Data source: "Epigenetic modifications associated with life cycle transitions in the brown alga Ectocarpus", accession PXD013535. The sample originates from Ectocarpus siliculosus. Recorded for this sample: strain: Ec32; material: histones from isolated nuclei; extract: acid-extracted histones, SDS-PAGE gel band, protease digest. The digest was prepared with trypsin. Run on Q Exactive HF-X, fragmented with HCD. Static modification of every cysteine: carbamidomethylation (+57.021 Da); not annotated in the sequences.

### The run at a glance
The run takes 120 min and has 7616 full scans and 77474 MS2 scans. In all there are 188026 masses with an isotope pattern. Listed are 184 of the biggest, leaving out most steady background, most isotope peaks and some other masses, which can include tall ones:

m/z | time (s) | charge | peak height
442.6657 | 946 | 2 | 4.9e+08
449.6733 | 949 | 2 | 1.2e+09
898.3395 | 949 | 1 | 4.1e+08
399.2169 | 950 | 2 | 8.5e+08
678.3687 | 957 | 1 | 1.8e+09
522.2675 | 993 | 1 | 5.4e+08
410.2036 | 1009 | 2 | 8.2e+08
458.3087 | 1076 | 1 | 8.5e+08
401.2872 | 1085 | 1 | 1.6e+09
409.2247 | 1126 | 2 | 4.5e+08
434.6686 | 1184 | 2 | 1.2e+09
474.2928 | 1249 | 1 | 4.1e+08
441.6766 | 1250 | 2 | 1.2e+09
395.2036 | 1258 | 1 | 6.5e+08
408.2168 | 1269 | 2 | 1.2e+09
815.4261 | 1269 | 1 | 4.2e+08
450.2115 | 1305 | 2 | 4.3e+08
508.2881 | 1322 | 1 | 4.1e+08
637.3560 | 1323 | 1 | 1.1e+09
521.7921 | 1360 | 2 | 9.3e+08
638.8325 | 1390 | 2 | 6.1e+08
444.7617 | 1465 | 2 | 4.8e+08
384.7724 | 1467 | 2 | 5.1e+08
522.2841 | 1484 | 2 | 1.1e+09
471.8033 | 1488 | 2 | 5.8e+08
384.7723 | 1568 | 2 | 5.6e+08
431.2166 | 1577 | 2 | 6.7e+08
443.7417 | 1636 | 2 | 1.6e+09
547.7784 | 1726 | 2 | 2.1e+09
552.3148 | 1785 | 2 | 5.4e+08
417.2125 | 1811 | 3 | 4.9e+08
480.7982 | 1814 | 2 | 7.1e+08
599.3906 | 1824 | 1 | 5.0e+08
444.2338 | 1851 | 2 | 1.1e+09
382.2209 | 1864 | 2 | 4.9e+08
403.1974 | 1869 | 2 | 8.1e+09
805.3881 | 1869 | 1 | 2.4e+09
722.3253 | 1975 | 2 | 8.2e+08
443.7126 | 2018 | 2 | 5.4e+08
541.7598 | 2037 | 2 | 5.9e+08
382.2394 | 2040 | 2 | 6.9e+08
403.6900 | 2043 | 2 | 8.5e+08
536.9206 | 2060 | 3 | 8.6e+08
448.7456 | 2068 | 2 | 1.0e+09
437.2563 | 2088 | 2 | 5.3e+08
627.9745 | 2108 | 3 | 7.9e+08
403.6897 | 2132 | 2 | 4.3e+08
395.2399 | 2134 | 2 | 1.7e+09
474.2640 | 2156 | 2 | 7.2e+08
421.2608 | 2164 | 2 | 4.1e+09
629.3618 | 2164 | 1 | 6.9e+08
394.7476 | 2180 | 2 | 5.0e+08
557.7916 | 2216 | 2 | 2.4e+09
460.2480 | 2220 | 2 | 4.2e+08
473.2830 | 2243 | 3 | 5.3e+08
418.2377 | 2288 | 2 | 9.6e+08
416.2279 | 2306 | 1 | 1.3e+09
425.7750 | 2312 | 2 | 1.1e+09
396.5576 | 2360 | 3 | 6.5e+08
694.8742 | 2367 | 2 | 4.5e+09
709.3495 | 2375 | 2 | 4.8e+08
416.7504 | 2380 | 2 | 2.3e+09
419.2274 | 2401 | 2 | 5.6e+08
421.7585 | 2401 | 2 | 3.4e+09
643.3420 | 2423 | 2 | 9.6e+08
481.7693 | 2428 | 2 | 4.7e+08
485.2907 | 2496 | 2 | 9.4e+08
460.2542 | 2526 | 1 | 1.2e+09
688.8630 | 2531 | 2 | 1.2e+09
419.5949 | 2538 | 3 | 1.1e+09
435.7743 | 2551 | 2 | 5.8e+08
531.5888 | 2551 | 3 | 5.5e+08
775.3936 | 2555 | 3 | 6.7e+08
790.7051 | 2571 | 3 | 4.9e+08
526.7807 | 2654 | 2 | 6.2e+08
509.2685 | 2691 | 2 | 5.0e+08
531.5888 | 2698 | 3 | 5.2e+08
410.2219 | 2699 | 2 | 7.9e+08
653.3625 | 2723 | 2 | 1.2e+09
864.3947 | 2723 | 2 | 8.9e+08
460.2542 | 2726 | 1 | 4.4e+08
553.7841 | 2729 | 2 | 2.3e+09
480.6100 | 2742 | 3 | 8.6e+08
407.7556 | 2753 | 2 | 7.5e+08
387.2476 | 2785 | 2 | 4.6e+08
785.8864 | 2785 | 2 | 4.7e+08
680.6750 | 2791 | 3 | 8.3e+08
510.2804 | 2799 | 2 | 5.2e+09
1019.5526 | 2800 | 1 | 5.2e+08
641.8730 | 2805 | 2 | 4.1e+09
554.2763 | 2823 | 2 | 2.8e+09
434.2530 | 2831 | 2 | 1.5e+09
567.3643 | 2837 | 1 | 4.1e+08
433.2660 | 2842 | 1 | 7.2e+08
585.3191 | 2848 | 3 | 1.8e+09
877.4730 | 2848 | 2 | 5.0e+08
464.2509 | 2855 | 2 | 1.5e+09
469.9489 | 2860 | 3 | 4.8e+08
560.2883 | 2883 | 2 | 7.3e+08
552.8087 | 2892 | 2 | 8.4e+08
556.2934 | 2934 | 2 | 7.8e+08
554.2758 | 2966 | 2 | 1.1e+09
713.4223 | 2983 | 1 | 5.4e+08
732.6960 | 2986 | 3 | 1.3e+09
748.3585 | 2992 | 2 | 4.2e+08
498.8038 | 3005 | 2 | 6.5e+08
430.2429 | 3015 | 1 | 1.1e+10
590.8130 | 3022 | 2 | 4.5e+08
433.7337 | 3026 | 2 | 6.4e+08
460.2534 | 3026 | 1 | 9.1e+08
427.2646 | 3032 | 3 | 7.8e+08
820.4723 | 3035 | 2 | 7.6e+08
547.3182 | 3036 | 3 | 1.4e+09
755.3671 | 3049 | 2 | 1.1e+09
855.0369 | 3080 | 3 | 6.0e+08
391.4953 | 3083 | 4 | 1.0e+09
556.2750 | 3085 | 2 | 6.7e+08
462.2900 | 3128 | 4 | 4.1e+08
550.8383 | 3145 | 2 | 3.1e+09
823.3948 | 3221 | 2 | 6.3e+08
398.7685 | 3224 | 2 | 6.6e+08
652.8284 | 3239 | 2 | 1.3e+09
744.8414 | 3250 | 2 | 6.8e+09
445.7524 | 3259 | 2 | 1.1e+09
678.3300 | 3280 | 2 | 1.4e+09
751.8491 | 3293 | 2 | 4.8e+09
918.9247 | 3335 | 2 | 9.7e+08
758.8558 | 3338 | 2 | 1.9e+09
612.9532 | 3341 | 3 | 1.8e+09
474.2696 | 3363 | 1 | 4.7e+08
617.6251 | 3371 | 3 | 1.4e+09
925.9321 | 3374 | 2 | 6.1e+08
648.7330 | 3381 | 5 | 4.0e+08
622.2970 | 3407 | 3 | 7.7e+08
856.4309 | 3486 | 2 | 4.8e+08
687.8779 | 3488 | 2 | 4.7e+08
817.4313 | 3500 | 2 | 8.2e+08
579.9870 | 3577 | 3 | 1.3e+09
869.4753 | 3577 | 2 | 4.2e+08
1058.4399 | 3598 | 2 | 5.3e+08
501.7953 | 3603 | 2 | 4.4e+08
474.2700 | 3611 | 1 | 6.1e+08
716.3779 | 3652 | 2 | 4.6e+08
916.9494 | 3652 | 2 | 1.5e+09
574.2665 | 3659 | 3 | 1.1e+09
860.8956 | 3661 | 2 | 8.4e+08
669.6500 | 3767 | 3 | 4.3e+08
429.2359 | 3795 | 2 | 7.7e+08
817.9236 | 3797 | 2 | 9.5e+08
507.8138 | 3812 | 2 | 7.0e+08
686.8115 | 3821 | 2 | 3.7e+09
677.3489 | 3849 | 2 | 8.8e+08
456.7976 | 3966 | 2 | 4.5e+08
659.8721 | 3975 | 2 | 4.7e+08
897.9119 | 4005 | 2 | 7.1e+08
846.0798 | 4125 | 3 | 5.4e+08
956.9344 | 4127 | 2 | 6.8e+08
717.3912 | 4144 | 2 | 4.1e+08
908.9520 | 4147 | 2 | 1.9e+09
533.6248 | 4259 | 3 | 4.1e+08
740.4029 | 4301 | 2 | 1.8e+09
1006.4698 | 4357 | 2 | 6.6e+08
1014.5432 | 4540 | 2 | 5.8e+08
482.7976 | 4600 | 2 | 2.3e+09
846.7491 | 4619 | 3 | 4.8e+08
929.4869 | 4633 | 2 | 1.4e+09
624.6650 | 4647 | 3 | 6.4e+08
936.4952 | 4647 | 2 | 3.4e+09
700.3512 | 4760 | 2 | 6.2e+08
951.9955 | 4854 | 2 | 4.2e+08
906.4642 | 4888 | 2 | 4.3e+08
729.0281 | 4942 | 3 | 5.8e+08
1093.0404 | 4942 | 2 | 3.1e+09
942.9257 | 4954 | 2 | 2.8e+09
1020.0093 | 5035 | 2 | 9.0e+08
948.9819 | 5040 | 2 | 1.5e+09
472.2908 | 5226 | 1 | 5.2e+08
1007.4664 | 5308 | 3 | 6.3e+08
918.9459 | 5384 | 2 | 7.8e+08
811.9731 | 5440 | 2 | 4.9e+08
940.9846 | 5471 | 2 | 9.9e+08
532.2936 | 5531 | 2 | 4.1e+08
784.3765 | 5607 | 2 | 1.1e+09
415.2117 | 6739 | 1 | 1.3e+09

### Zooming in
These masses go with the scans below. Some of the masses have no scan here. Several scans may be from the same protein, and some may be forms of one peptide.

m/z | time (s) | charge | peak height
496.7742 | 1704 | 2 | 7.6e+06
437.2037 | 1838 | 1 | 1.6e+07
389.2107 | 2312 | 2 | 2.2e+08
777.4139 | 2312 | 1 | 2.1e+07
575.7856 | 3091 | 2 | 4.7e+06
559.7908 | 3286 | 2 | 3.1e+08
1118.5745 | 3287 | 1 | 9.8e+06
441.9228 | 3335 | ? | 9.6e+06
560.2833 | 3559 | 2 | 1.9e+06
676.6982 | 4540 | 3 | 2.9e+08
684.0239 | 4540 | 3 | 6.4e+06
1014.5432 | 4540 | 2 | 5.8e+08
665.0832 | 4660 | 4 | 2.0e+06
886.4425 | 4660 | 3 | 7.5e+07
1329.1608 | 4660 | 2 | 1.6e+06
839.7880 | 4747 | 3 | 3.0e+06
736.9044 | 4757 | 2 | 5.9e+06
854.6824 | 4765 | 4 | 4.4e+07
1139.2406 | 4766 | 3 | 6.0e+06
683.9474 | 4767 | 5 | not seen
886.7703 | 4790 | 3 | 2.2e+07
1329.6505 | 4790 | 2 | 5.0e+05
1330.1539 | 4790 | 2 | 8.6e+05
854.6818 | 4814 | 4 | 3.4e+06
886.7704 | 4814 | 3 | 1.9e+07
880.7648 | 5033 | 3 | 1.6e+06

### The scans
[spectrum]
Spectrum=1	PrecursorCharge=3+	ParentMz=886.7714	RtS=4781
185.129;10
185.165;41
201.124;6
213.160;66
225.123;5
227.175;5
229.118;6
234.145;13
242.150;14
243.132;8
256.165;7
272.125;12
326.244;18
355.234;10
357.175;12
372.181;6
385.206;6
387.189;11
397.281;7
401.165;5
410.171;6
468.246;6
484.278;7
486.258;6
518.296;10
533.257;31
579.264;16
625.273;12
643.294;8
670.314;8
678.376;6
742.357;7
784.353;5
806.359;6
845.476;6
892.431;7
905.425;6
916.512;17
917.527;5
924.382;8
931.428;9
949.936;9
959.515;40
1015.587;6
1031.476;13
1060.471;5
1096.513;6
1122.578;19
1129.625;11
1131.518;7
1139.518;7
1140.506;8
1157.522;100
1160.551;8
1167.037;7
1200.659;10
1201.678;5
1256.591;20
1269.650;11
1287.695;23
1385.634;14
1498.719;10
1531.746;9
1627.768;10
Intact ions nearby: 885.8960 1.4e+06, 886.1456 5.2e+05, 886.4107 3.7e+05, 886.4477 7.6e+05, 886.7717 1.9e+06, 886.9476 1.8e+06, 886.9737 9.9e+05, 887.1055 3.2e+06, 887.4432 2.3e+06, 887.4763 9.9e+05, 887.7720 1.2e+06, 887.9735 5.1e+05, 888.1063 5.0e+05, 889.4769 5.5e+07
Peptide matches:
#1 VLIAAEYN[Deamidated]GVELEVPEFNHPSDSK (0.98)
Labelled peaks:
234.145 → y2
533.257 → y5
670.314 → y6
784.353 → y7
931.428 → y8
1060.471 → y9
1157.522 → y10
579.264 → y10^2
1256.591 → y11
1385.634 → y12
1498.719 → y13
1627.768 → y14
892.431 → y16^2
949.936 → y17^2
1031.476 → y18^2
1131.518 → y20^2
1167.037 → y21^2
213.160 → b2
326.244 → b3
397.281 → b4
1139.518 → y10-18
1140.506 → y10-17
185.165 → a2
185.129 → IA internal
201.124 → VE-28 internal
225.123 → EL-18 internal
227.175 → LI internal
229.118 → VE internal
243.132 → EL internal
256.165 → IAA internal
272.125 → AAE internal
385.206 → IAAE internal
401.165 → N[Deamidated]GVE internal
625.273 → PEFNH internal

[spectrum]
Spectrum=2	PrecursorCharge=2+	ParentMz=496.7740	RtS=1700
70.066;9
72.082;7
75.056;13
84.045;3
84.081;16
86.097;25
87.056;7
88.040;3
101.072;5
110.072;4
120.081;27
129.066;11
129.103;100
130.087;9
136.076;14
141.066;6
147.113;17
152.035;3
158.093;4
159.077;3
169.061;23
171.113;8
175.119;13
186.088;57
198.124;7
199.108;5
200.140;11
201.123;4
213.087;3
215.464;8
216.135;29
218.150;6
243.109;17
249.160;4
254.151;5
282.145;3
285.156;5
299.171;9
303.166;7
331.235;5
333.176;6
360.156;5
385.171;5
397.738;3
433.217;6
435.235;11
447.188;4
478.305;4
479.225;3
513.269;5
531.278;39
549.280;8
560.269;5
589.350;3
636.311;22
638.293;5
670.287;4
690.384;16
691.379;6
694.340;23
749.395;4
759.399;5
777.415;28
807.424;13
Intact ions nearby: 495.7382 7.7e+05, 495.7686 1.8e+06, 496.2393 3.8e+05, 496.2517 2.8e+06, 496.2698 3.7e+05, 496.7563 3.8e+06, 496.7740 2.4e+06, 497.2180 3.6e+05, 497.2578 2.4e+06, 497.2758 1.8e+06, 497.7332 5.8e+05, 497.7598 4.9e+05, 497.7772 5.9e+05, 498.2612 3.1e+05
Peptide matches:
#1 SKSPDFLAK (0.99)
Labelled peaks:
147.113 → y1
218.150 → y2
331.235 → y3
478.305 → y4
690.384 → y6
777.415 → y7
216.135 → b2
303.166 → b3
129.103 → y1-18
130.087 → y1-17
200.140 → y2-18
201.123 → y2-17
759.399 → y7-18
198.124 → b2-18
199.108 → b2-17
285.156 → b3-18
360.156 → PDF internal
447.188 → SPDF internal
70.066 → Imm-P
84.081 → Imm-K-17
86.097 → Imm-L/I
88.040 → Imm-D
120.081 → Imm-F

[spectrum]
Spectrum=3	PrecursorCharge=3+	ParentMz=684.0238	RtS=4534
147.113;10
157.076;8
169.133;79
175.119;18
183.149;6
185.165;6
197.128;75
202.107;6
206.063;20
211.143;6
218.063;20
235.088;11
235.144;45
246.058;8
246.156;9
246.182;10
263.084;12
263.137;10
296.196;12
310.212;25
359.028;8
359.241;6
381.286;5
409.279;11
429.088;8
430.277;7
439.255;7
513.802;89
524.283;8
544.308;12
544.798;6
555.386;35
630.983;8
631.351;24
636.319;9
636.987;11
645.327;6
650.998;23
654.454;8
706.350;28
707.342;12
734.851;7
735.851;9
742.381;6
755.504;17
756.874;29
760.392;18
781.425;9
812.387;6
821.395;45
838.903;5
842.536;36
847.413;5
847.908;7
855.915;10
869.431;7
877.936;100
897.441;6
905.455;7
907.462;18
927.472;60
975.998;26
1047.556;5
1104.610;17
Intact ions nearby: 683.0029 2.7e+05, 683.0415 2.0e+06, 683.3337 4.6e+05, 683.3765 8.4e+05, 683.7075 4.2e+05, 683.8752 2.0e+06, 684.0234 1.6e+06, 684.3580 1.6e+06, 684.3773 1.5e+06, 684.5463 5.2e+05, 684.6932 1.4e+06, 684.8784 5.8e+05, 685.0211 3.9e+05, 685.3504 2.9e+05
Peptide matches: no reliable match

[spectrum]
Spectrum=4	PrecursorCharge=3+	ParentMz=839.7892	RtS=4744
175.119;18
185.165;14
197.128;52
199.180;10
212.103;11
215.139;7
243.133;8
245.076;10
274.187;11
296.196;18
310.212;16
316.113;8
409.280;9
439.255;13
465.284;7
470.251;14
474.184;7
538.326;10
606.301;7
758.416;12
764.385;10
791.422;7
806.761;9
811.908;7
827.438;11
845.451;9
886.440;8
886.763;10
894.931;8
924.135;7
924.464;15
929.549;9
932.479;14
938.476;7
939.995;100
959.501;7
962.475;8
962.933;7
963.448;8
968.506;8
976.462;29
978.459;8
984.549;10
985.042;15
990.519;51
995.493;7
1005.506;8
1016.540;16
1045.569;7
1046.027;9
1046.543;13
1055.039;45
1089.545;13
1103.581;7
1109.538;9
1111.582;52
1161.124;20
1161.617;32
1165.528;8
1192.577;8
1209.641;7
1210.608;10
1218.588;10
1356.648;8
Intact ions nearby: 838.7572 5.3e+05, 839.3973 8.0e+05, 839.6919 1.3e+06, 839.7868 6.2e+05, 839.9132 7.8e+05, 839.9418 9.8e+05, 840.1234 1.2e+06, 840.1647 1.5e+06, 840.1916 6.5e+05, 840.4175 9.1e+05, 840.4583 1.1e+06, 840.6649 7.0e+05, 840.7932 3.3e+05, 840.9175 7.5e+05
Peptide matches:
#1 VPVLETPQGSIFESNAIARYVAR (0.90)
Labelled peaks:
175.119 → y1
827.438 → y15^2
939.995 → y17^2
990.519 → y18^2
1055.039 → y19^2
1111.582 → y20^2
1161.124 → y21^2
1209.641 → y22^2
806.761 → y22^3
197.128 → b2
296.196 → b3
409.280 → b4
538.326 → b5
1046.027 → y19-18^2
215.139 → LE-28 internal
243.133 → LE internal
310.212 → PVL internal
439.255 → PVLE internal
1161.617 → y21^2 isotope

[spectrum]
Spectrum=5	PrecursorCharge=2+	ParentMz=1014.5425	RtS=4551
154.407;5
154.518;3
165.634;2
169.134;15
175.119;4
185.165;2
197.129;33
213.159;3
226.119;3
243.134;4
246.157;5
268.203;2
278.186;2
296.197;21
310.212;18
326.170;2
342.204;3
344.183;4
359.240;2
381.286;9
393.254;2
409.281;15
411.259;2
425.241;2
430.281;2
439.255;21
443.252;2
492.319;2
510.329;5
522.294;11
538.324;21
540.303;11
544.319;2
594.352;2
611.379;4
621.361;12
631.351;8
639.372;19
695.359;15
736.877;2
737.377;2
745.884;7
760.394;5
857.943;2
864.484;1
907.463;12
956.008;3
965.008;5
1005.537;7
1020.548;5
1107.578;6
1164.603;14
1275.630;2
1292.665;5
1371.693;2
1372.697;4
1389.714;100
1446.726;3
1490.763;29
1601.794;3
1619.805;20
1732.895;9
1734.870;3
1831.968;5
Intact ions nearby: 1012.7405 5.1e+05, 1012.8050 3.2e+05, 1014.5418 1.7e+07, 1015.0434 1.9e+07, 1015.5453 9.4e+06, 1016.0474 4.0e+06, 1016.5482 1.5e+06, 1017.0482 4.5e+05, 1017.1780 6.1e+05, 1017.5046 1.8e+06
Compared with scan 4, this peptide measures about 489.28 Da lighter. Shared peaks include that scan's b2, b3, b4, b5 and y1. Shifted by that mass, divided by the ion's charge: scan 4's y17^2 to 695.359 (y13^2 here), y18^2 to 745.884 (y14^2 here), y22^2 to 965.008 (y18^2 here).
Peptide matches:
#1 VPVLETPQGSIFESNAIAR (0.99)
Labelled peaks:
175.119 → y1
246.157 → y2
359.240 → y3
430.281 → y4
544.319 → y5
631.351 → y6
760.394 → y7
907.463 → y8
1020.548 → y9
1107.578 → y10
1164.603 → y11
1292.665 → y12
1389.714 → y13
695.359 → y13^2
1490.763 → y14
745.884 → y14^2
1619.805 → y15
1732.895 → y16
1831.968 → y17
965.008 → y18^2
197.129 → b2
296.197 → b3
409.281 → b4
538.324 → b5
639.372 → b6
864.484 → b8
1275.630 → y12-17
1371.693 → y13-18
1372.697 → y13-17
736.877 → y14-18^2
737.377 → y14-17^2
1601.794 → y15-18
857.943 → y16-18^2
956.008 → y18-18^2
278.186 → b3-18
621.361 → b6-18
169.134 → a2
268.203 → a3
381.286 → a4
510.329 → a5
611.379 → a6
1005.537 → p-18^2
185.165 → VL-28 internal
213.159 → VL internal
226.119 → PQ internal
243.134 → LE internal
310.212 → PVL internal
326.170 → LET-18 internal
342.204 → VLE internal
344.183 → LET internal
439.255 → PVLE internal
443.252 → VLET internal
540.303 → PVLET internal

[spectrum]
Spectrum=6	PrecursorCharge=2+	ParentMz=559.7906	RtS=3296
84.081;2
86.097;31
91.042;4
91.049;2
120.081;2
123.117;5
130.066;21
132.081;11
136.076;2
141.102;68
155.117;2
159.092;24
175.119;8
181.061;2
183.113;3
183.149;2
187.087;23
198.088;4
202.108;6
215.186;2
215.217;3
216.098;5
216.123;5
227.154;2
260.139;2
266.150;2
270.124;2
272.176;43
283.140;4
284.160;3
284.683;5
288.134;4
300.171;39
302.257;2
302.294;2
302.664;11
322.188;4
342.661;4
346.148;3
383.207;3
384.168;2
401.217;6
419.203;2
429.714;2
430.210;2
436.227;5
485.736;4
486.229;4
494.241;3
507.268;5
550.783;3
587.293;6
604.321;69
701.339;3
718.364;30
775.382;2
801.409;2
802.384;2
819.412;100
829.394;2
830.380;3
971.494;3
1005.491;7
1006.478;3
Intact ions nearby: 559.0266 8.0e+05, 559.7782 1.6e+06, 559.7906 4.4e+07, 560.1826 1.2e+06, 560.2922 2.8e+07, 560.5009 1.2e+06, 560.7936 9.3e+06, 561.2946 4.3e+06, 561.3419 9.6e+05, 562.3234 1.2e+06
Peptide matches:
#1 LWTNPANFR (0.99)
Labelled peaks:
175.119 → y1
322.188 → y2
436.227 → y3
507.268 → y4
604.321 → y5
302.664 → y5^2
718.364 → y6
819.412 → y7
1005.491 → y8
300.171 → b2
401.217 → b3
419.203 → y3-17
587.293 → y5-17
701.339 → y6-17
801.409 → y7-18
802.384 → y7-17
494.241 → y8-18^2
383.207 → b3-18
272.176 → a2
550.783 → p-18^2
198.088 → TN-18 internal
216.098 → TN internal
260.139 → WT-28 internal
270.124 → WT-18 internal
283.140 → NPA internal
288.134 → WT internal
430.210 → PANF internal
86.097 → Imm-L/I
120.081 → Imm-F
159.092 → Imm-W

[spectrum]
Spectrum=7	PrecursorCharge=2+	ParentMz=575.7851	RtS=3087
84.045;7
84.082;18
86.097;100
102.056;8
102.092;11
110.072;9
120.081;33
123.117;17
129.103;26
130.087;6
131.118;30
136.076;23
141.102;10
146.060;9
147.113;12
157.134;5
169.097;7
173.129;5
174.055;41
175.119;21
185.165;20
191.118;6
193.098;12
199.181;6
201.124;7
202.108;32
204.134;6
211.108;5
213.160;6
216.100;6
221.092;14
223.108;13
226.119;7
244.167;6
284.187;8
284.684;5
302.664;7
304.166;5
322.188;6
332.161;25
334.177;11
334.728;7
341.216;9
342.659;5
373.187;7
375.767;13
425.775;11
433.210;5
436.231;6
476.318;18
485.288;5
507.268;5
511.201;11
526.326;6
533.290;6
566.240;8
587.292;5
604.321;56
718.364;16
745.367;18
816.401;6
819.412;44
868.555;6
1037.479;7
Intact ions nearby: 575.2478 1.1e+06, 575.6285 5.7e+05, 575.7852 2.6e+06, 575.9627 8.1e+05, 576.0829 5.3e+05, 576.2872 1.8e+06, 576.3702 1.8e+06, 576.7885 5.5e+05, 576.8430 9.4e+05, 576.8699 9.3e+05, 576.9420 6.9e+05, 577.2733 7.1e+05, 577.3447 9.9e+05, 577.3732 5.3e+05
Relative to scan 6, the neutral mass is about 31.99 Da heavier. Recurring here: that scan's y1, y2, y3, y4, y5, y5^2, y6 and y7. Moved by the same mass: scan 6's b2 to 332.161, b3 to 433.210, y8 to 1037.479.
Peptide matches:
#1 LW[Dioxidation]TNPANFR (0.90)
Labelled peaks:
175.119 → y1
322.188 → y2
436.231 → y3
507.268 → y4
604.321 → y5
302.664 → y5^2
718.364 → y6
819.412 → y7
1037.479 → y8
332.161 → b2
433.210 → b3
587.292 → y5-17
304.166 → a2
86.097 → Imm-L/I
120.081 → Imm-F

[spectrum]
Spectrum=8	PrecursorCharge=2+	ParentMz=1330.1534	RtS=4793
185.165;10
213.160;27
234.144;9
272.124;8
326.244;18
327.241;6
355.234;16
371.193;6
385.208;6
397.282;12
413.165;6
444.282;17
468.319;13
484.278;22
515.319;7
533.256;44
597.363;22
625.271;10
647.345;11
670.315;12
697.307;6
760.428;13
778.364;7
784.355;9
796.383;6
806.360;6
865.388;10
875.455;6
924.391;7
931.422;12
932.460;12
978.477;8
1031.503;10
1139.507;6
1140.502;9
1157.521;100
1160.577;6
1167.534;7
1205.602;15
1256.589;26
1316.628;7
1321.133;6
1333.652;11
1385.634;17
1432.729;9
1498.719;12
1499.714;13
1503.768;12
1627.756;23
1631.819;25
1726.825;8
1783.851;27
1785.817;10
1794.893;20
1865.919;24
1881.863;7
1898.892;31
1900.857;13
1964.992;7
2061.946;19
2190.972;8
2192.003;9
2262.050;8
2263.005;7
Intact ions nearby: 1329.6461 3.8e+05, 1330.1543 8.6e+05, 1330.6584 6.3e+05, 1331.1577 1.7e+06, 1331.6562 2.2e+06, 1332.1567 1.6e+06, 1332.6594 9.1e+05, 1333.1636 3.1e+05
Peptide matches:
#1 VLIAAEYN[Deamidated]GVELEVPEFNHPSDSK isolated at M+1 (0.90)
Labelled peaks:
234.144 → y2
533.256 → y5
670.315 → y6
784.355 → y7
931.422 → y8
1157.521 → y10
1256.589 → y11
1385.634 → y12
1498.719 → y13
1627.756 → y14
1726.825 → y15
1783.851 → y16
1898.892 → y17
2061.946 → y18
2190.972 → y19
2262.050 → y20
213.160 → b2
326.244 → b3
397.282 → b4
468.319 → b5
597.363 → b6
760.428 → b7
875.455 → b8
932.460 → b9
1160.577 → b11
1139.507 → y10-18
1140.502 → y10-17
1881.863 → y17-17
185.165 → a2
1321.133 → p-17^2
272.124 → AAE internal
385.208 → IAAE internal
625.271 → PEFNH internal
1499.714 → y13 isotope

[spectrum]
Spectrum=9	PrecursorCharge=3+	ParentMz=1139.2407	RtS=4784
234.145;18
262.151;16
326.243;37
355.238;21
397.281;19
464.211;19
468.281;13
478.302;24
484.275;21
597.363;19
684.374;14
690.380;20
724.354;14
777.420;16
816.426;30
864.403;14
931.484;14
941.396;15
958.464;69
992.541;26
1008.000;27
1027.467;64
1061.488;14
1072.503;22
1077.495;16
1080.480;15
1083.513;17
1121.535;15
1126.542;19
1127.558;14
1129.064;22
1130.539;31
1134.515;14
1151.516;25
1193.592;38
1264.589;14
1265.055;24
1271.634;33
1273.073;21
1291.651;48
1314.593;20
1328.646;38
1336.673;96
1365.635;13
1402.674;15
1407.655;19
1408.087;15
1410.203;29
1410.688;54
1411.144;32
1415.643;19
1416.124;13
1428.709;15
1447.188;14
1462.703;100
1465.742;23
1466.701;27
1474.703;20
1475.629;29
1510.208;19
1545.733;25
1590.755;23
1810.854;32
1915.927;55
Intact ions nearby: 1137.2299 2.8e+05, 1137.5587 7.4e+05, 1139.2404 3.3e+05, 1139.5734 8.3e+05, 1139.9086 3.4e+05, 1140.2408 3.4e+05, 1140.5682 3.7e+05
Relative to scan 2, this peptide measures about 2423.17 Da heavier. Shared peaks include that scan's y4, y6 and y7.
Peptide matches:
#1 VLIAAEYNGVELEVPEFNHPSDSKSPDFLAK (0.99)
Labelled peaks:
478.302 → y4
690.380 → y6
777.420 → y7
992.541 → y9
1291.651 → y12
1428.709 → y13
1915.927 → y17
958.464 → y17^2
1008.000 → y18^2
1072.503 → y19^2
1129.064 → y20^2
1193.592 → y21^2
1271.634 → y23^2
1328.646 → y24^2
1410.203 → y25^2
1474.703 → y26^2
1510.208 → y27^2
1545.733 → y28^2
326.243 → b3
397.281 → b4
597.363 → b6
931.484 → b9
1410.688 → y13-18
1590.755 → b29-18^2
Another precursor seems to contribute: IPSAVGYQPTLATDMGMLQER/2 at m/z 1139.56, with b5 468.281, b8 816.426, y7 864.403, y9 1080.480, y10 1151.516, y13 1462.703, y16 1810.854

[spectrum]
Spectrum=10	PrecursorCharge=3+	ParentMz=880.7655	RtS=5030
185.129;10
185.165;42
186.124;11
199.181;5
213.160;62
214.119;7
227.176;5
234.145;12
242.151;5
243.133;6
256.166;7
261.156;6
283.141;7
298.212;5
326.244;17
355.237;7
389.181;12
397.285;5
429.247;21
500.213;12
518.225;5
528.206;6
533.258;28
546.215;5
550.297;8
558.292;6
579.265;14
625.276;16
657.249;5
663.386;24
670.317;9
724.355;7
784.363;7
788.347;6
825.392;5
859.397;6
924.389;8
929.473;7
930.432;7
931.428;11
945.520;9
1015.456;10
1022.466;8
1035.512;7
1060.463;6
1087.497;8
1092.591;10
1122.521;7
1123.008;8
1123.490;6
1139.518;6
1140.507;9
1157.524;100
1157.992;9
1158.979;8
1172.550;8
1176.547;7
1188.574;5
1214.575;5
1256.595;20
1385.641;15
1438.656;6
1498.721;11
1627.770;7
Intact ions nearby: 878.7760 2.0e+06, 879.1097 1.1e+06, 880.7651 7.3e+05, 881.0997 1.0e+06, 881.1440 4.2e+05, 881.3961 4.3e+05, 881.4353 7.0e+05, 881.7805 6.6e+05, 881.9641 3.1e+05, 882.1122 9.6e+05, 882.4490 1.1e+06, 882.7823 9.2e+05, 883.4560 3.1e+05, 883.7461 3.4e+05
Compared with scan 1, the neutral mass is about 18.02 Da lighter. Recurring here: scan 1's y8, y9, y10, y10^2, y11, y12, y13 and y14. Moved by the same mass, divided by the ion's charge: scan 1's y18^2 to 1022.466, y20^2 to 1122.521.
Peptide matches:
#1 VLIAAEYN[Ammonia-loss]GVELEVPEFNHPSDSK (0.70)
Labelled peaks:
234.145 → y2
533.258 → y5
670.317 → y6
784.363 → y7
931.428 → y8
1060.463 → y9
1157.524 → y10
579.265 → y10^2
1256.595 → y11
1385.641 → y12
1498.721 → y13
1627.770 → y14
1022.466 → y18^2
1122.521 → y20^2
1214.575 → y22^2
213.160 → b2
326.244 → b3
397.285 → b4
1139.518 → y10-18
1140.507 → y10-17
185.165 → a2
185.129 → IA internal
199.181 → LI-28 internal
227.176 → LI internal
243.133 → EL internal
256.166 → IAA internal
298.212 → LIA internal
625.276 → PEFNH internal

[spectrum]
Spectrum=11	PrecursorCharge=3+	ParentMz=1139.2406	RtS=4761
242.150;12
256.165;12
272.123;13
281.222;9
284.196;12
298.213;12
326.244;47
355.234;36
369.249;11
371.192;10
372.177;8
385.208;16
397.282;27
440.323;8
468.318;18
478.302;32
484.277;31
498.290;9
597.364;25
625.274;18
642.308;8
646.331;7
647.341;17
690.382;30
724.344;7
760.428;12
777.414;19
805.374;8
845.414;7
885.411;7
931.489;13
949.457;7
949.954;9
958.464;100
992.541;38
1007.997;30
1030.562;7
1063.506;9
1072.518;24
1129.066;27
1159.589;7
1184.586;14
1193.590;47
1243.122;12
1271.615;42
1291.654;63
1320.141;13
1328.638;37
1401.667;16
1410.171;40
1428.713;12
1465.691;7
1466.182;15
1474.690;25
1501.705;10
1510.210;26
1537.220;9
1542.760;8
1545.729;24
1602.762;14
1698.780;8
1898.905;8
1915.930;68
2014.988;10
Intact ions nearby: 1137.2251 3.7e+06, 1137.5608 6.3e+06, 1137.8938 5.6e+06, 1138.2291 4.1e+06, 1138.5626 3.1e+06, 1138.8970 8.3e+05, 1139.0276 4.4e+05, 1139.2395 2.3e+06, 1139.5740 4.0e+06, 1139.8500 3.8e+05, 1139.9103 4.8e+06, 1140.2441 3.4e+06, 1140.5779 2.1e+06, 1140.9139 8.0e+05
The same precursor as scan 9 and at about the same time. The peaks in common include that scan's y19^2, y20^2, y21^2, y23^2, y24^2, y26^2, y27^2 and y28^2.
Peptide matches:
#1 VLIAAEYNGVELEVPEFNHPSDSKSPDFLAK (0.99)
Labelled peaks:
478.302 → y4
690.382 → y6
777.414 → y7
992.541 → y9
1291.654 → y12
646.331 → y12^2
1428.713 → y13
1542.760 → y14
845.414 → y15^2
1915.930 → y17
958.464 → y17^2
2014.988 → y18
1007.997 → y18^2
1072.518 → y19^2
1129.066 → y20^2
1193.590 → y21^2
1243.122 → y22^2
1271.615 → y23^2
1328.638 → y24^2
1410.171 → y25^2
1474.690 → y26^2
1510.210 → y27^2
1545.729 → y28^2
326.244 → b3
397.282 → b4
468.318 → b5
597.364 → b6
760.428 → b7
931.489 → b9
1030.562 → b10
1159.589 → b11
1320.141 → b24^2
1898.905 → y17-17
949.457 → y17-18^2
949.954 → y17-17^2
1063.506 → y19-18^2
1184.586 → y21-18^2
1401.667 → y25-17^2
1465.691 → y26-18^2
1466.182 → y26-17^2
1501.705 → y27-17^2
1537.220 → y28-17^2
440.323 → a5
256.165 → IAA internal
272.123 → AAE internal
298.213 → LIA internal
369.249 → LIAA internal
372.177 → ELE internal
385.208 → IAAE internal
625.274 → PEFNH internal

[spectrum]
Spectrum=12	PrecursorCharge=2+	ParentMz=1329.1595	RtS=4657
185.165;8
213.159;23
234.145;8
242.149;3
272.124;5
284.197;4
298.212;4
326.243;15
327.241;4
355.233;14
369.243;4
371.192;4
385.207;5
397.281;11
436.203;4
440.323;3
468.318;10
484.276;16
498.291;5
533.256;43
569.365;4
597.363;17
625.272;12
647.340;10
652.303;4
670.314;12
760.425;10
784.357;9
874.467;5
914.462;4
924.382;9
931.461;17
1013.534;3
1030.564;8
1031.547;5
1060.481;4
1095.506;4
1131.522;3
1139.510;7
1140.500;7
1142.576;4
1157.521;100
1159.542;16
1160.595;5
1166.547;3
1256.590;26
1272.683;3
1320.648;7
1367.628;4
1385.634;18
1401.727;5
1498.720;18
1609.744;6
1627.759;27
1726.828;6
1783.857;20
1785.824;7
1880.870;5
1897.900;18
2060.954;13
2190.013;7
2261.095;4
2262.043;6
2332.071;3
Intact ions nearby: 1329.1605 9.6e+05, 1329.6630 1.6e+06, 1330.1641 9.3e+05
Against scan 1, the neutral mass is about 0.99 Da lighter. Shared peaks include that scan's y5, y6, y7, y10, y11, y12, y13 and y14. Shifted by that mass, divided by the ion's charge: scan 1's y21^2 to 1166.547.
Peptide matches:
#1 VLIAAEYNGVELEVPEFNHPSDSK (0.99)
Labelled peaks:
234.145 → y2
436.203 → y4
533.256 → y5
670.314 → y6
784.357 → y7
1157.521 → y10
1256.590 → y11
1385.634 → y12
1498.720 → y13
1627.759 → y14
1726.828 → y15
1783.857 → y16
1897.900 → y17
2060.954 → y18
2190.013 → y19
1095.506 → y19^2
2332.071 → y21
1166.547 → y21^2
213.159 → b2
326.243 → b3
397.281 → b4
468.318 → b5
597.363 → b6
760.425 → b7
874.467 → b8
1030.564 → b10
1272.683 → b12
1401.727 → b13
652.303 → y6-18
1139.510 → y10-18
1140.500 → y10-17
1367.628 → y12-18
1609.744 → y14-18
1880.870 → y17-17
914.462 → b9-17
1013.534 → b10-17
1142.576 → b11-17
185.165 → a2
440.323 → a5
569.365 → a6
1320.648 → p-17^2
272.124 → AAE internal
298.212 → LIA internal
385.207 → IAAE internal
625.272 → PEFNH internal

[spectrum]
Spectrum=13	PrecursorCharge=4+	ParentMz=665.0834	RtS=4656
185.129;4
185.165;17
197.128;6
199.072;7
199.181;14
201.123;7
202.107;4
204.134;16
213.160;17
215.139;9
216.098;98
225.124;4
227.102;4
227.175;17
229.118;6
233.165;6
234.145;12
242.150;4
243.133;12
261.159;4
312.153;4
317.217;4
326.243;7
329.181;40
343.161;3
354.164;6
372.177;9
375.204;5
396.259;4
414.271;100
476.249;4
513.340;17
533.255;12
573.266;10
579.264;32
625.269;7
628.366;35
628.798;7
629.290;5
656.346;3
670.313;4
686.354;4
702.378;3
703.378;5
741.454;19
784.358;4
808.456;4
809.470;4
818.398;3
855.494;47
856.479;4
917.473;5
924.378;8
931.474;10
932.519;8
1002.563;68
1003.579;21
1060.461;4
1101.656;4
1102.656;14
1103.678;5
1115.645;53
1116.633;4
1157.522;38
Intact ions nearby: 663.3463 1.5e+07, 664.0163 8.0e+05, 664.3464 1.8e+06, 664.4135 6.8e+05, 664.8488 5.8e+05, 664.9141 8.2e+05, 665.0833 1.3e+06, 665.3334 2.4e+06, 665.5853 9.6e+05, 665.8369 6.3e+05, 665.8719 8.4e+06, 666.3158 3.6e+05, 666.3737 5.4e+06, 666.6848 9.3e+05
Same neutral mass as scan 12, in a different charge state and at about the same time. The peaks in common include that scan's b2, b3, y2, y5, y6, y7 and y10.
Peptide matches:
#1 VLIAAEYNGVELEVPEFNHPSDSK (0.90)
Labelled peaks:
234.145 → y2
533.255 → y5
670.313 → y6
784.358 → y7
1060.461 → y9
354.164 → y9^3
1157.522 → y10
579.264 → y10^2
628.798 → y11^2
213.160 → b2
326.243 → b3
185.165 → a2
Another precursor seems to contribute: SQLFNIDVPIGK/2 at m/z 665.87, with y2 204.134, b2 216.098, y3 317.217, b3 329.181, y4 414.271, b4 476.249, y5 513.340, y6 628.366, b6 703.378, y7 741.454, b7 818.398, y8 855.494, b8 917.473, y9 1002.563, y10 1115.645

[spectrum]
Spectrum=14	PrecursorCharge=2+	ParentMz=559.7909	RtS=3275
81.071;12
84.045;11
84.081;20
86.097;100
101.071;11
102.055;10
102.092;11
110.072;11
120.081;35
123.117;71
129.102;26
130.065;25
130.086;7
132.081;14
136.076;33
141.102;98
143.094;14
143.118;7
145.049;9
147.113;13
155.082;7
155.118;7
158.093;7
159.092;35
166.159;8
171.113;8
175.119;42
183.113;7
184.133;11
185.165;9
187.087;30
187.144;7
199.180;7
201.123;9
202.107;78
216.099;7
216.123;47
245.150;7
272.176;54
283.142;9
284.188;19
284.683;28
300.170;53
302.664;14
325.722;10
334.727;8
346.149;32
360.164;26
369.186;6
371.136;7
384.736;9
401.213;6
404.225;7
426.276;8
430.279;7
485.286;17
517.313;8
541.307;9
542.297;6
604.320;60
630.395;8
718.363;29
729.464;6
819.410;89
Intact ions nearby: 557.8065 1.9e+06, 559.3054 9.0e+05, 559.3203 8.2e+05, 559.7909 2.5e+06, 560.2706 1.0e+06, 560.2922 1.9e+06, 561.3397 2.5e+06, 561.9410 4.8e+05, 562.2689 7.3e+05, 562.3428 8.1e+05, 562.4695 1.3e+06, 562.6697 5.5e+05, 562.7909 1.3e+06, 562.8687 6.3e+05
The same precursor as scan 6 and at about the same time. The peaks in common include that scan's b2, y1, y5, y5^2, y6 and y7.
Peptide matches:
#1 LWTNPANFR (0.99)
Labelled peaks:
175.119 → y1
604.320 → y5
302.664 → y5^2
718.363 → y6
819.410 → y7
300.170 → b2
158.093 → y1-17
272.176 → a2
283.142 → NPA internal
86.097 → Imm-L/I
120.081 → Imm-F
159.092 → Imm-W

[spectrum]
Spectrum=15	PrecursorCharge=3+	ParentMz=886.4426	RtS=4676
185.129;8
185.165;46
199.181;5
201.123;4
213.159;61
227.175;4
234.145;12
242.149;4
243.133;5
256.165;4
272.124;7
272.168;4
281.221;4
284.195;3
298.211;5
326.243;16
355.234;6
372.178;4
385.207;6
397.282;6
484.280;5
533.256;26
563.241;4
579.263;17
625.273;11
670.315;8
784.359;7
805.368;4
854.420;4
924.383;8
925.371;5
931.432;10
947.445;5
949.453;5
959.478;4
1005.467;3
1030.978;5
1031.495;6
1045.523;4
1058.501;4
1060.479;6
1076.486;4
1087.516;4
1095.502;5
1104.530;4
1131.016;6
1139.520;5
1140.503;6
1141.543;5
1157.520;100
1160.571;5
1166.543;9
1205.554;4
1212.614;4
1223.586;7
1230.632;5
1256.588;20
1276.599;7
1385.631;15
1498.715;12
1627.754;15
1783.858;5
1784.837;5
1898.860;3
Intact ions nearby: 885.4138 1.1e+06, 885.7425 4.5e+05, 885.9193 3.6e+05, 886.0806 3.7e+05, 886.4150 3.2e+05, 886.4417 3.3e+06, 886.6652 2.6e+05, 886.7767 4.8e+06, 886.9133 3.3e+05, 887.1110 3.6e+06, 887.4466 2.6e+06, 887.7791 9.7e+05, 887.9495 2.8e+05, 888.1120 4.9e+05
Same neutral mass as scan 13, at another charge and at about the same time. The peaks in common include that scan's b2, b3, y2, y5, y6, y7, y10 and y10^2.
Peptide matches:
#1 VLIAAEYNGVELEVPEFNHPSDSK (0.99)
Labelled peaks:
234.145 → y2
533.256 → y5
670.315 → y6
784.359 → y7
931.432 → y8
1157.520 → y10
579.263 → y10^2
1256.588 → y11
1385.631 → y12
1498.715 → y13
1627.754 → y14
1783.858 → y16
949.453 → y17^2
1030.978 → y18^2
1095.502 → y19^2
1131.016 → y20^2
1166.543 → y21^2
213.159 → b2
326.243 → b3
397.282 → b4
1139.520 → y10-18
1140.503 → y10-17
185.165 → a2
185.129 → IA internal
199.181 → LI-28 internal
227.175 → LI internal
243.133 → EL internal
256.165 → IAA internal
272.124 → AAE internal
298.211 → LIA internal
372.178 → ELE internal
385.207 → IAAE internal
625.273 → PEFNH internal

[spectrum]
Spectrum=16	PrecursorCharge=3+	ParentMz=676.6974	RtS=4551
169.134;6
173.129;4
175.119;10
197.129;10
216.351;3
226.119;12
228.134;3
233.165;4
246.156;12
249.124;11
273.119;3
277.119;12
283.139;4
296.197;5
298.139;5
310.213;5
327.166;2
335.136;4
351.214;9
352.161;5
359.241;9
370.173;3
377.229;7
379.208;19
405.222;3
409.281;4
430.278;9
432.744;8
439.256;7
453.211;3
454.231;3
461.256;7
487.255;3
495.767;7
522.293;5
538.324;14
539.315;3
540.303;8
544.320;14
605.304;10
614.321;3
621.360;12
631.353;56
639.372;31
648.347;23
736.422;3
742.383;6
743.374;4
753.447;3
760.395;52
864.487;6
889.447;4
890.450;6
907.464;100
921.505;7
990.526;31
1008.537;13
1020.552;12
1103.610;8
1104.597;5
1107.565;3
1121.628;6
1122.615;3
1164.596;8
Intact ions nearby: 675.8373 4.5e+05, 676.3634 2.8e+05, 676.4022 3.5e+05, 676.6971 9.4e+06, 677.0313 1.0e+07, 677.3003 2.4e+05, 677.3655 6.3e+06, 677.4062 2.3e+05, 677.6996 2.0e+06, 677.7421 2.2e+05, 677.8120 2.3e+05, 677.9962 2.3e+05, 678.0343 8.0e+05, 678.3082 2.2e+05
The same neutral mass as scan 5, at another charge and at about the same time. Recurring here: scan 5's y3, y4, y5, y6, y7, y8, y9 and y11.
Peptide matches:
#1 VPVLETPQGSIFESNAIAR (0.95)
Labelled peaks:
175.119 → y1
246.156 → y2
359.241 → y3
430.278 → y4
544.320 → y5
631.353 → y6
760.395 → y7
907.464 → y8
454.231 → y8^2
1020.552 → y9
1164.596 → y11
197.129 → b2
296.197 → b3
409.281 → b4
538.324 → b5
639.372 → b6
736.422 → b7
864.487 → b8
921.505 → b9
1008.537 → b10
1121.628 → b11
614.321 → y6-17
742.383 → y7-18
743.374 → y7-17
889.447 → y8-18
621.360 → b6-18
990.526 → b10-18
1103.610 → b11-18
1104.597 → b11-17
169.134 → a2
226.119 → PQ internal
249.124 → FE-28 internal
273.119 → QGS internal
277.119 → FE internal
283.139 → PQG internal
310.213 → PVL internal
327.166 → TPQ internal
370.173 → PQGS internal
439.256 → PVLE internal
540.303 → PVLET internal

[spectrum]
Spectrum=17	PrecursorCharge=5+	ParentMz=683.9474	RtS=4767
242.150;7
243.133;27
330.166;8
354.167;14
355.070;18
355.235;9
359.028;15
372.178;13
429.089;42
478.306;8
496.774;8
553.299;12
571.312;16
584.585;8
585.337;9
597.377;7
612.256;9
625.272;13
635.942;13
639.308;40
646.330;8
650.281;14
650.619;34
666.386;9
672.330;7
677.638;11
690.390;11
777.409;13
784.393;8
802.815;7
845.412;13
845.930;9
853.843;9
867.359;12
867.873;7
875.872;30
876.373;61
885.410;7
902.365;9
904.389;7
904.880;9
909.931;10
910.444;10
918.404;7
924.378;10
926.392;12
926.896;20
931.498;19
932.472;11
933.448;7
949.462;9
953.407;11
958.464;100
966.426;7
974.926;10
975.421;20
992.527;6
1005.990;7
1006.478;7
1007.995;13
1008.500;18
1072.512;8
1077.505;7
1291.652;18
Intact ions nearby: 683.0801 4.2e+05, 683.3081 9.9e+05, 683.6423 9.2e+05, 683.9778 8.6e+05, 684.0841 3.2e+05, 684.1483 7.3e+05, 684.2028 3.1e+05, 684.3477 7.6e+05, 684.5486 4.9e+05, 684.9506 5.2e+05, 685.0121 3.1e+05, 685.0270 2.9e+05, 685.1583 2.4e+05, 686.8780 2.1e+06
Same neutral mass as scan 9, in a different charge state and at about the same time. Shared peaks include scan 9's y4, y6, y7, y9, y12, y17^2, y18^2 and y19^2.
Peptide matches:
#1 VLIAAEYNGVELEVPEFNHPSDSKSPDFLAK (0.90)
Labelled peaks:
478.306 → y4
690.390 → y6
777.409 → y7
992.527 → y9
496.774 → y9^2
1291.652 → y12
646.330 → y12^2
845.412 → y15^2
909.931 → y16^2
958.464 → y17^2
639.308 → y17^3
1007.995 → y18^2
672.330 → y18^3
1072.512 → y19^2
931.498 → b9
949.462 → y17-18^2
354.167 → ELE-18 internal
372.178 → ELE internal
625.272 → PEFNH internal
1008.500 → y18^2 isotope

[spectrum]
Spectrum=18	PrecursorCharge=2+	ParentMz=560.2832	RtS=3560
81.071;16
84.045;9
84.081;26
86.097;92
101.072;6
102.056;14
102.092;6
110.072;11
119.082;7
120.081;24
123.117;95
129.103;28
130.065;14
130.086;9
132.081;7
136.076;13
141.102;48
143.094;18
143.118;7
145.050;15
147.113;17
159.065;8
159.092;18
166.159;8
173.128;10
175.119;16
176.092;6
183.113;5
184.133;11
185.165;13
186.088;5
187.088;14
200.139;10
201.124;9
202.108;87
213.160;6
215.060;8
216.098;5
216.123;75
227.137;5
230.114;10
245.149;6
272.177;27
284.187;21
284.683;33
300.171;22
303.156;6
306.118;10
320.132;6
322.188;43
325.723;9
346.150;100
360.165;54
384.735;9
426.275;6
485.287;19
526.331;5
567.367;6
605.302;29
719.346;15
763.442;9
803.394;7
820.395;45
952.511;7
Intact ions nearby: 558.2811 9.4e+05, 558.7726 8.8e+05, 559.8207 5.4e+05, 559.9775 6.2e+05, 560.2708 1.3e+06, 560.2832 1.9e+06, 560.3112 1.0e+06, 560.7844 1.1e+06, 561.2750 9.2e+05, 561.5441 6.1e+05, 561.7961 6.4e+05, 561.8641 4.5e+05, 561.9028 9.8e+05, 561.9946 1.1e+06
Compared with scan 14, this peptide measures about 0.98 Da heavier. Recurring here: that scan's b2 and y1. Moved by the same mass, divided by the ion's charge: that scan's y5 to 605.302, y5^2 to 303.156, y6 to 719.346, y7 to 820.395.
Peptide matches:
#1 LWTNPAN[Deamidated]FR (0.98)
Labelled peaks:
175.119 → y1
322.188 → y2
605.302 → y5
303.156 → y5^2
719.346 → y6
820.395 → y7
300.171 → b2
272.177 → a2
86.097 → Imm-L/I
120.081 → Imm-F
159.092 → Imm-W

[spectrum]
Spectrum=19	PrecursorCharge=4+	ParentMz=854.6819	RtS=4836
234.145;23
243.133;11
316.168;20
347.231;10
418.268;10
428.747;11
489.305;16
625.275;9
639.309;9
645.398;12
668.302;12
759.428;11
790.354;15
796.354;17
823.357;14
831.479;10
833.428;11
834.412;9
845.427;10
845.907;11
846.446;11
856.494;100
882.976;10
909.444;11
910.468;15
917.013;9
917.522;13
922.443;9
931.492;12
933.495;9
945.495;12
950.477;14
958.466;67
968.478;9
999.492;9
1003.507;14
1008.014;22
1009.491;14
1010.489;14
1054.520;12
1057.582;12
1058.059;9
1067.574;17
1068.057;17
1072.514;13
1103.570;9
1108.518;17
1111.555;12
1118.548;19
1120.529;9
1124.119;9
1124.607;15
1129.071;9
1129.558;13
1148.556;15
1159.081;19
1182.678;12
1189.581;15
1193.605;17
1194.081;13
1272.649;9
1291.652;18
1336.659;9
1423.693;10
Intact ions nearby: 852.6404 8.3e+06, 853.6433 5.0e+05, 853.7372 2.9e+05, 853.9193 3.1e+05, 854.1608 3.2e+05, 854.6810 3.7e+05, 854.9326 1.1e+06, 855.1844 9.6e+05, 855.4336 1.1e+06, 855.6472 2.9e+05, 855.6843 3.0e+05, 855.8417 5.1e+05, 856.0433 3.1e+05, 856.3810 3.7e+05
The same neutral mass as scan 11, in a different charge state. Shared peaks include scan 11's b9, y12, y15^2, y17^2, y18^2, y19^2, y20^2 and y21^2.
Peptide matches:
#1 VLIAAEYNGVELEVPEFNHPSDSKSPDFLAK (0.90)
Labelled peaks:
1291.652 → y12
845.427 → y15^2
958.466 → y17^2
639.309 → y17^3
1008.014 → y18^2
1072.514 → y19^2
1129.071 → y20^2
1193.605 → y21^2
931.492 → b9
1111.555 → b20^2
909.444 → b25^3
999.492 → y18-17^2
1120.529 → y20-17^2
1054.520 → b19-17^2
625.275 → PEFNH internal

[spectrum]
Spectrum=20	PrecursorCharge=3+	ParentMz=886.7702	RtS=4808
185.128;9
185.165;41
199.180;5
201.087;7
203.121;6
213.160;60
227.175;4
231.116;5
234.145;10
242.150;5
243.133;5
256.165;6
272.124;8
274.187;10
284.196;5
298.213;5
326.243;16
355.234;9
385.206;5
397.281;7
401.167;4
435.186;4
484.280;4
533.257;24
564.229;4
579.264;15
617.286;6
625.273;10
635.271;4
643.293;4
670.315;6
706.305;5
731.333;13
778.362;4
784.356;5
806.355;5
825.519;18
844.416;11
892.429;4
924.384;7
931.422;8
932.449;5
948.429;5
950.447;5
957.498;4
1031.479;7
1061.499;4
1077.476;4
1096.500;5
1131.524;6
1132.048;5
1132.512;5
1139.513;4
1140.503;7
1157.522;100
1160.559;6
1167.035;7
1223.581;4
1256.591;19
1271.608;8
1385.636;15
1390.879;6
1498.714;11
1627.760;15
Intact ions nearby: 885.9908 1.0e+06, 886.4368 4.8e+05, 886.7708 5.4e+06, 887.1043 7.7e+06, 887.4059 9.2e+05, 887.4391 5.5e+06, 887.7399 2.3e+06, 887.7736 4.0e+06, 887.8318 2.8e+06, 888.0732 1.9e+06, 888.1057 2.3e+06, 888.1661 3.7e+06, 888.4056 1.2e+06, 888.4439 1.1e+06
Same precursor as scan 1 and at about the same time. Recurring here: that scan's y10^2, y11, y12, y13, y14, y16^2, y18^2 and y21^2.
Peptide matches:
#1 VLIAAEYN[Deamidated]GVELEVPEFNHPSDSK (0.95)
Labelled peaks:
234.145 → y2
533.257 → y5
670.315 → y6
784.356 → y7
931.422 → y8
1157.522 → y10
579.264 → y10^2
1256.591 → y11
1385.636 → y12
1498.714 → y13
1627.760 → y14
892.429 → y16^2
1031.479 → y18^2
1167.035 → y21^2
778.362 → y21^3
1223.581 → y22^2
213.160 → b2
326.243 → b3
397.281 → b4
1139.513 → y10-18
1140.503 → y10-17
1271.608 → y23-17^2
185.165 → a2
185.128 → IA internal
199.180 → LI-28 internal
201.087 → AE internal
227.175 → LI internal
243.133 → EL internal
256.165 → IAA internal
272.124 → AAE internal
298.213 → LIA internal
385.206 → IAAE internal
401.167 → N[Deamidated]GVE internal
435.186 → AAEY internal
625.273 → PEFNH internal

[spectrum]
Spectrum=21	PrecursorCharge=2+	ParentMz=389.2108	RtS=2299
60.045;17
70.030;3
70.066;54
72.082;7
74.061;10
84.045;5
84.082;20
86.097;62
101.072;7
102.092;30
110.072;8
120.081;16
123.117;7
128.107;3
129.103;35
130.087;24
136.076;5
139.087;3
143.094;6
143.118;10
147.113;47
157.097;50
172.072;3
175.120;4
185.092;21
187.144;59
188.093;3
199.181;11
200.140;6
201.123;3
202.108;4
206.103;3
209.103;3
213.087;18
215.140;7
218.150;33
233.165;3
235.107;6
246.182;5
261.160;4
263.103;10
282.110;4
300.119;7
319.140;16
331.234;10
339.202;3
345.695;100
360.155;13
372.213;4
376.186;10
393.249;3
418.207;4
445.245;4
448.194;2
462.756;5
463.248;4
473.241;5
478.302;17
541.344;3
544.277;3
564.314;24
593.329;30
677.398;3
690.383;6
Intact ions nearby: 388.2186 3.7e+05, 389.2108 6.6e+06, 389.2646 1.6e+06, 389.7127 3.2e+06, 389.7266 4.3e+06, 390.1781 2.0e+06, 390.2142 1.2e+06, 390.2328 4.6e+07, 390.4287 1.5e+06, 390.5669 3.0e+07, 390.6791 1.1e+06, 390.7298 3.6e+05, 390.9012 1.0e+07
Against scan 2, this peptide measures about 215.13 Da lighter. Shared peaks include scan 2's y1, y2, y3, y4 and y6.
Peptide matches:
#1 SPDFLAK (0.99)
Labelled peaks:
147.113 → y1
218.150 → y2
331.234 → y3
478.302 → y4
593.329 → y5
690.383 → y6
345.695 → y6^2
185.092 → b2
300.119 → b3
129.103 → y1-18
130.087 → y1-17
200.140 → y2-18
201.123 → y2-17
282.110 → b3-18
60.045 → a1
157.097 → a2
213.087 → PD internal
233.165 → FL-28 internal
235.107 → DF-28 internal
261.160 → FL internal
263.103 → DF internal
360.155 → PDF internal
376.186 → DFL internal
473.241 → PDFL internal
544.277 → PDFLA internal
70.066 → Imm-P
84.082 → Imm-K-17
86.097 → Imm-L/I
120.081 → Imm-F

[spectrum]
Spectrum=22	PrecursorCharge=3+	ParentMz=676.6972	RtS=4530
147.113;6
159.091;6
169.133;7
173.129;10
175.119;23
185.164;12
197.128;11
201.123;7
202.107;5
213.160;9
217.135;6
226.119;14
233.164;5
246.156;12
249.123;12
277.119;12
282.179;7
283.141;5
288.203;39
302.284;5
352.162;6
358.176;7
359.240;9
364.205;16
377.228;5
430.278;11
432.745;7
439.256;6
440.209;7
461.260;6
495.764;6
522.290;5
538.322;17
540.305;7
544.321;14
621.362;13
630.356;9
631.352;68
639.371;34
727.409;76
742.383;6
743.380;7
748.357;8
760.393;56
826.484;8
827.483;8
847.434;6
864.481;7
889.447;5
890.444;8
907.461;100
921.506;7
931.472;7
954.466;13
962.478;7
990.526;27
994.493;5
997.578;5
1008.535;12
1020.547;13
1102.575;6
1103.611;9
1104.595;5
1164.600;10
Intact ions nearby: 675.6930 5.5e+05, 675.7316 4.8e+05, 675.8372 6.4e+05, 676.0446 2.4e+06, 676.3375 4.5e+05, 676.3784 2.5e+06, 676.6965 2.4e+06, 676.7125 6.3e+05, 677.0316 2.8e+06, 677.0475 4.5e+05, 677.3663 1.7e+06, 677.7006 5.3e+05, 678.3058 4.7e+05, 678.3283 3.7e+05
Same precursor as scan 16 and at about the same time. The peaks in common include scan 16's y3, y4, y5, y6, y7, y8, y9 and y11.
Peptide matches:
#1 VPVLETPQGSIFESNAIAR (0.99)
Labelled peaks:
175.119 → y1
246.156 → y2
359.240 → y3
430.278 → y4
544.321 → y5
631.352 → y6
760.393 → y7
907.461 → y8
1020.547 → y9
1164.600 → y11
197.128 → b2
538.322 → b5
639.371 → b6
864.481 → b8
921.506 → b9
1008.535 → b10
742.383 → y7-18
889.447 → y8-18
890.444 → y8-17
621.362 → b6-18
990.526 → b10-18
1103.611 → b11-18
1104.595 → b11-17
169.133 → a2
173.129 → SI-28 internal
185.164 → VL-28 internal
201.123 → SI internal
213.160 → VL internal
226.119 → PQ internal
249.123 → FE-28 internal
277.119 → FE internal
283.141 → PQG internal
439.256 → PVLE internal
540.305 → PVLET internal

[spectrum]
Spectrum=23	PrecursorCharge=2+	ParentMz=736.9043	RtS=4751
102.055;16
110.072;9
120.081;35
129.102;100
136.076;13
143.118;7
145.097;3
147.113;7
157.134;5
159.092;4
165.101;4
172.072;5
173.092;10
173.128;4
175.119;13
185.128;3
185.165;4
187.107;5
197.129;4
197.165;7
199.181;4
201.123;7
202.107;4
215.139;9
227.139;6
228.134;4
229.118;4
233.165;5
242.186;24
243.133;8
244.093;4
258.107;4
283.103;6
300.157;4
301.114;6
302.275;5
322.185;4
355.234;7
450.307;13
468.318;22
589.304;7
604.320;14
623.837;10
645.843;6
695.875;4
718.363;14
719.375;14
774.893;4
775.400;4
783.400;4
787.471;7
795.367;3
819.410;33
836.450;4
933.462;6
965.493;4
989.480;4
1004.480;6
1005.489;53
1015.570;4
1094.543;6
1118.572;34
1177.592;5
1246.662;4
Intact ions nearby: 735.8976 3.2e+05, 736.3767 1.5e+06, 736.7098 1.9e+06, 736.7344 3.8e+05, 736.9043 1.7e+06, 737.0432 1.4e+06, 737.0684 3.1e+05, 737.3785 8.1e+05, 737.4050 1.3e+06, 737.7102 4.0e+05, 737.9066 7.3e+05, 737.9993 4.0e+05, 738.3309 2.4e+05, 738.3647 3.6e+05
Relative to scan 14, the neutral mass is about 354.23 Da heavier. Shared peaks include that scan's y1, y5, y6 and y7.
Peptide matches:
#1 [Acetyl]-ALKLWTNPANFR (0.99)
Labelled peaks:
175.119 → y1
322.185 → y2
604.320 → y5
718.363 → y6
819.410 → y7
1005.489 → y8
1118.572 → y9
1246.662 → y10
623.837 → y10^2
227.139 → b2
355.234 → b3
468.318 → b4
450.307 → b4-18
242.186 → LK internal
120.081 → Imm-F
159.092 → Imm-W

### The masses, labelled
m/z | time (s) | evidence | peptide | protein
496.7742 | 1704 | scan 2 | SKSPDFLAK | EEF1Bgamma
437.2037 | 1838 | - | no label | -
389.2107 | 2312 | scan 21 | SPDFLAK | EEF1Bgamma
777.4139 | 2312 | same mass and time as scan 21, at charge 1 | SPDFLAK | EEF1Bgamma
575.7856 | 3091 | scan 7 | LW[Dioxidation]TNPANFR | EEF1Bgamma
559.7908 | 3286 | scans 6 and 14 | LWTNPANFR | EEF1Bgamma
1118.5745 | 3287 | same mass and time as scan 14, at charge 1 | LWTNPANFR | EEF1Bgamma
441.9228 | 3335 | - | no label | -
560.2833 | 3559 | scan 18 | LWTNPAN[Deamidated]FR | EEF1Bgamma
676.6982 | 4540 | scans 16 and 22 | VPVLETPQGSIFESNAIAR | EEF1Bgamma
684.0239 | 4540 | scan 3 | no label | -
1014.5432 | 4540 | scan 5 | VPVLETPQGSIFESNAIAR | EEF1Bgamma
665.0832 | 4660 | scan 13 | VLIAAEYNGVELEVPEFNHPSDSK | EEF1Bgamma
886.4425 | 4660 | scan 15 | VLIAAEYNGVELEVPEFNHPSDSK | EEF1Bgamma
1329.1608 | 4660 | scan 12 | VLIAAEYNGVELEVPEFNHPSDSK | EEF1Bgamma
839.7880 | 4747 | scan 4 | VPVLETPQGSIFESNAIARYVAR | EEF1Bgamma
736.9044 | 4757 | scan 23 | [Acetyl]-ALKLWTNPANFR | EEF1Bgamma
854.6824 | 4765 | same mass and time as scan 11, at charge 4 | VLIAAEYNGVELEVPEFNHPSDSKSPDFLAK | EEF1Bgamma
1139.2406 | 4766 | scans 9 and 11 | VLIAAEYNGVELEVPEFNHPSDSKSPDFLAK | EEF1Bgamma
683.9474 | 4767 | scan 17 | VLIAAEYNGVELEVPEFNHPSDSKSPDFLAK | EEF1Bgamma
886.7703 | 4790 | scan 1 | VLIAAEYN[Deamidated]GVELEVPEFNHPSDSK | EEF1Bgamma
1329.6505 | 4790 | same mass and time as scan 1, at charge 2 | VLIAAEYN[Deamidated]GVELEVPEFNHPSDSK | EEF1Bgamma
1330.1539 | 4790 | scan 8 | VLIAAEYN[Deamidated]GVELEVPEFNHPSDSK isolated at M+1 | EEF1Bgamma
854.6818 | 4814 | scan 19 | VLIAAEYNGVELEVPEFNHPSDSKSPDFLAK | EEF1Bgamma
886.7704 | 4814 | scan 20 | VLIAAEYN[Deamidated]GVELEVPEFNHPSDSK | EEF1Bgamma
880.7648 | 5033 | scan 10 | VLIAAEYN[Ammonia-loss]GVELEVPEFNHPSDSK (uncertain) | EEF1Bgamma, if the peptide is right

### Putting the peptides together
- Scans 1, 2, 4, 5, 6, 7, 8, 9, 11, 12, 13, 14, 15, 16, 17, 18, 19, 20, 21, 22 and 23: 8 peptides of Eukaryotic elongation factor-1 B gamma (EEF1Bgamma, D7G6C4). These scans cover residues 2-13, 17-47 and 53-75 of its 420 residues. Scan 10 may belong here too.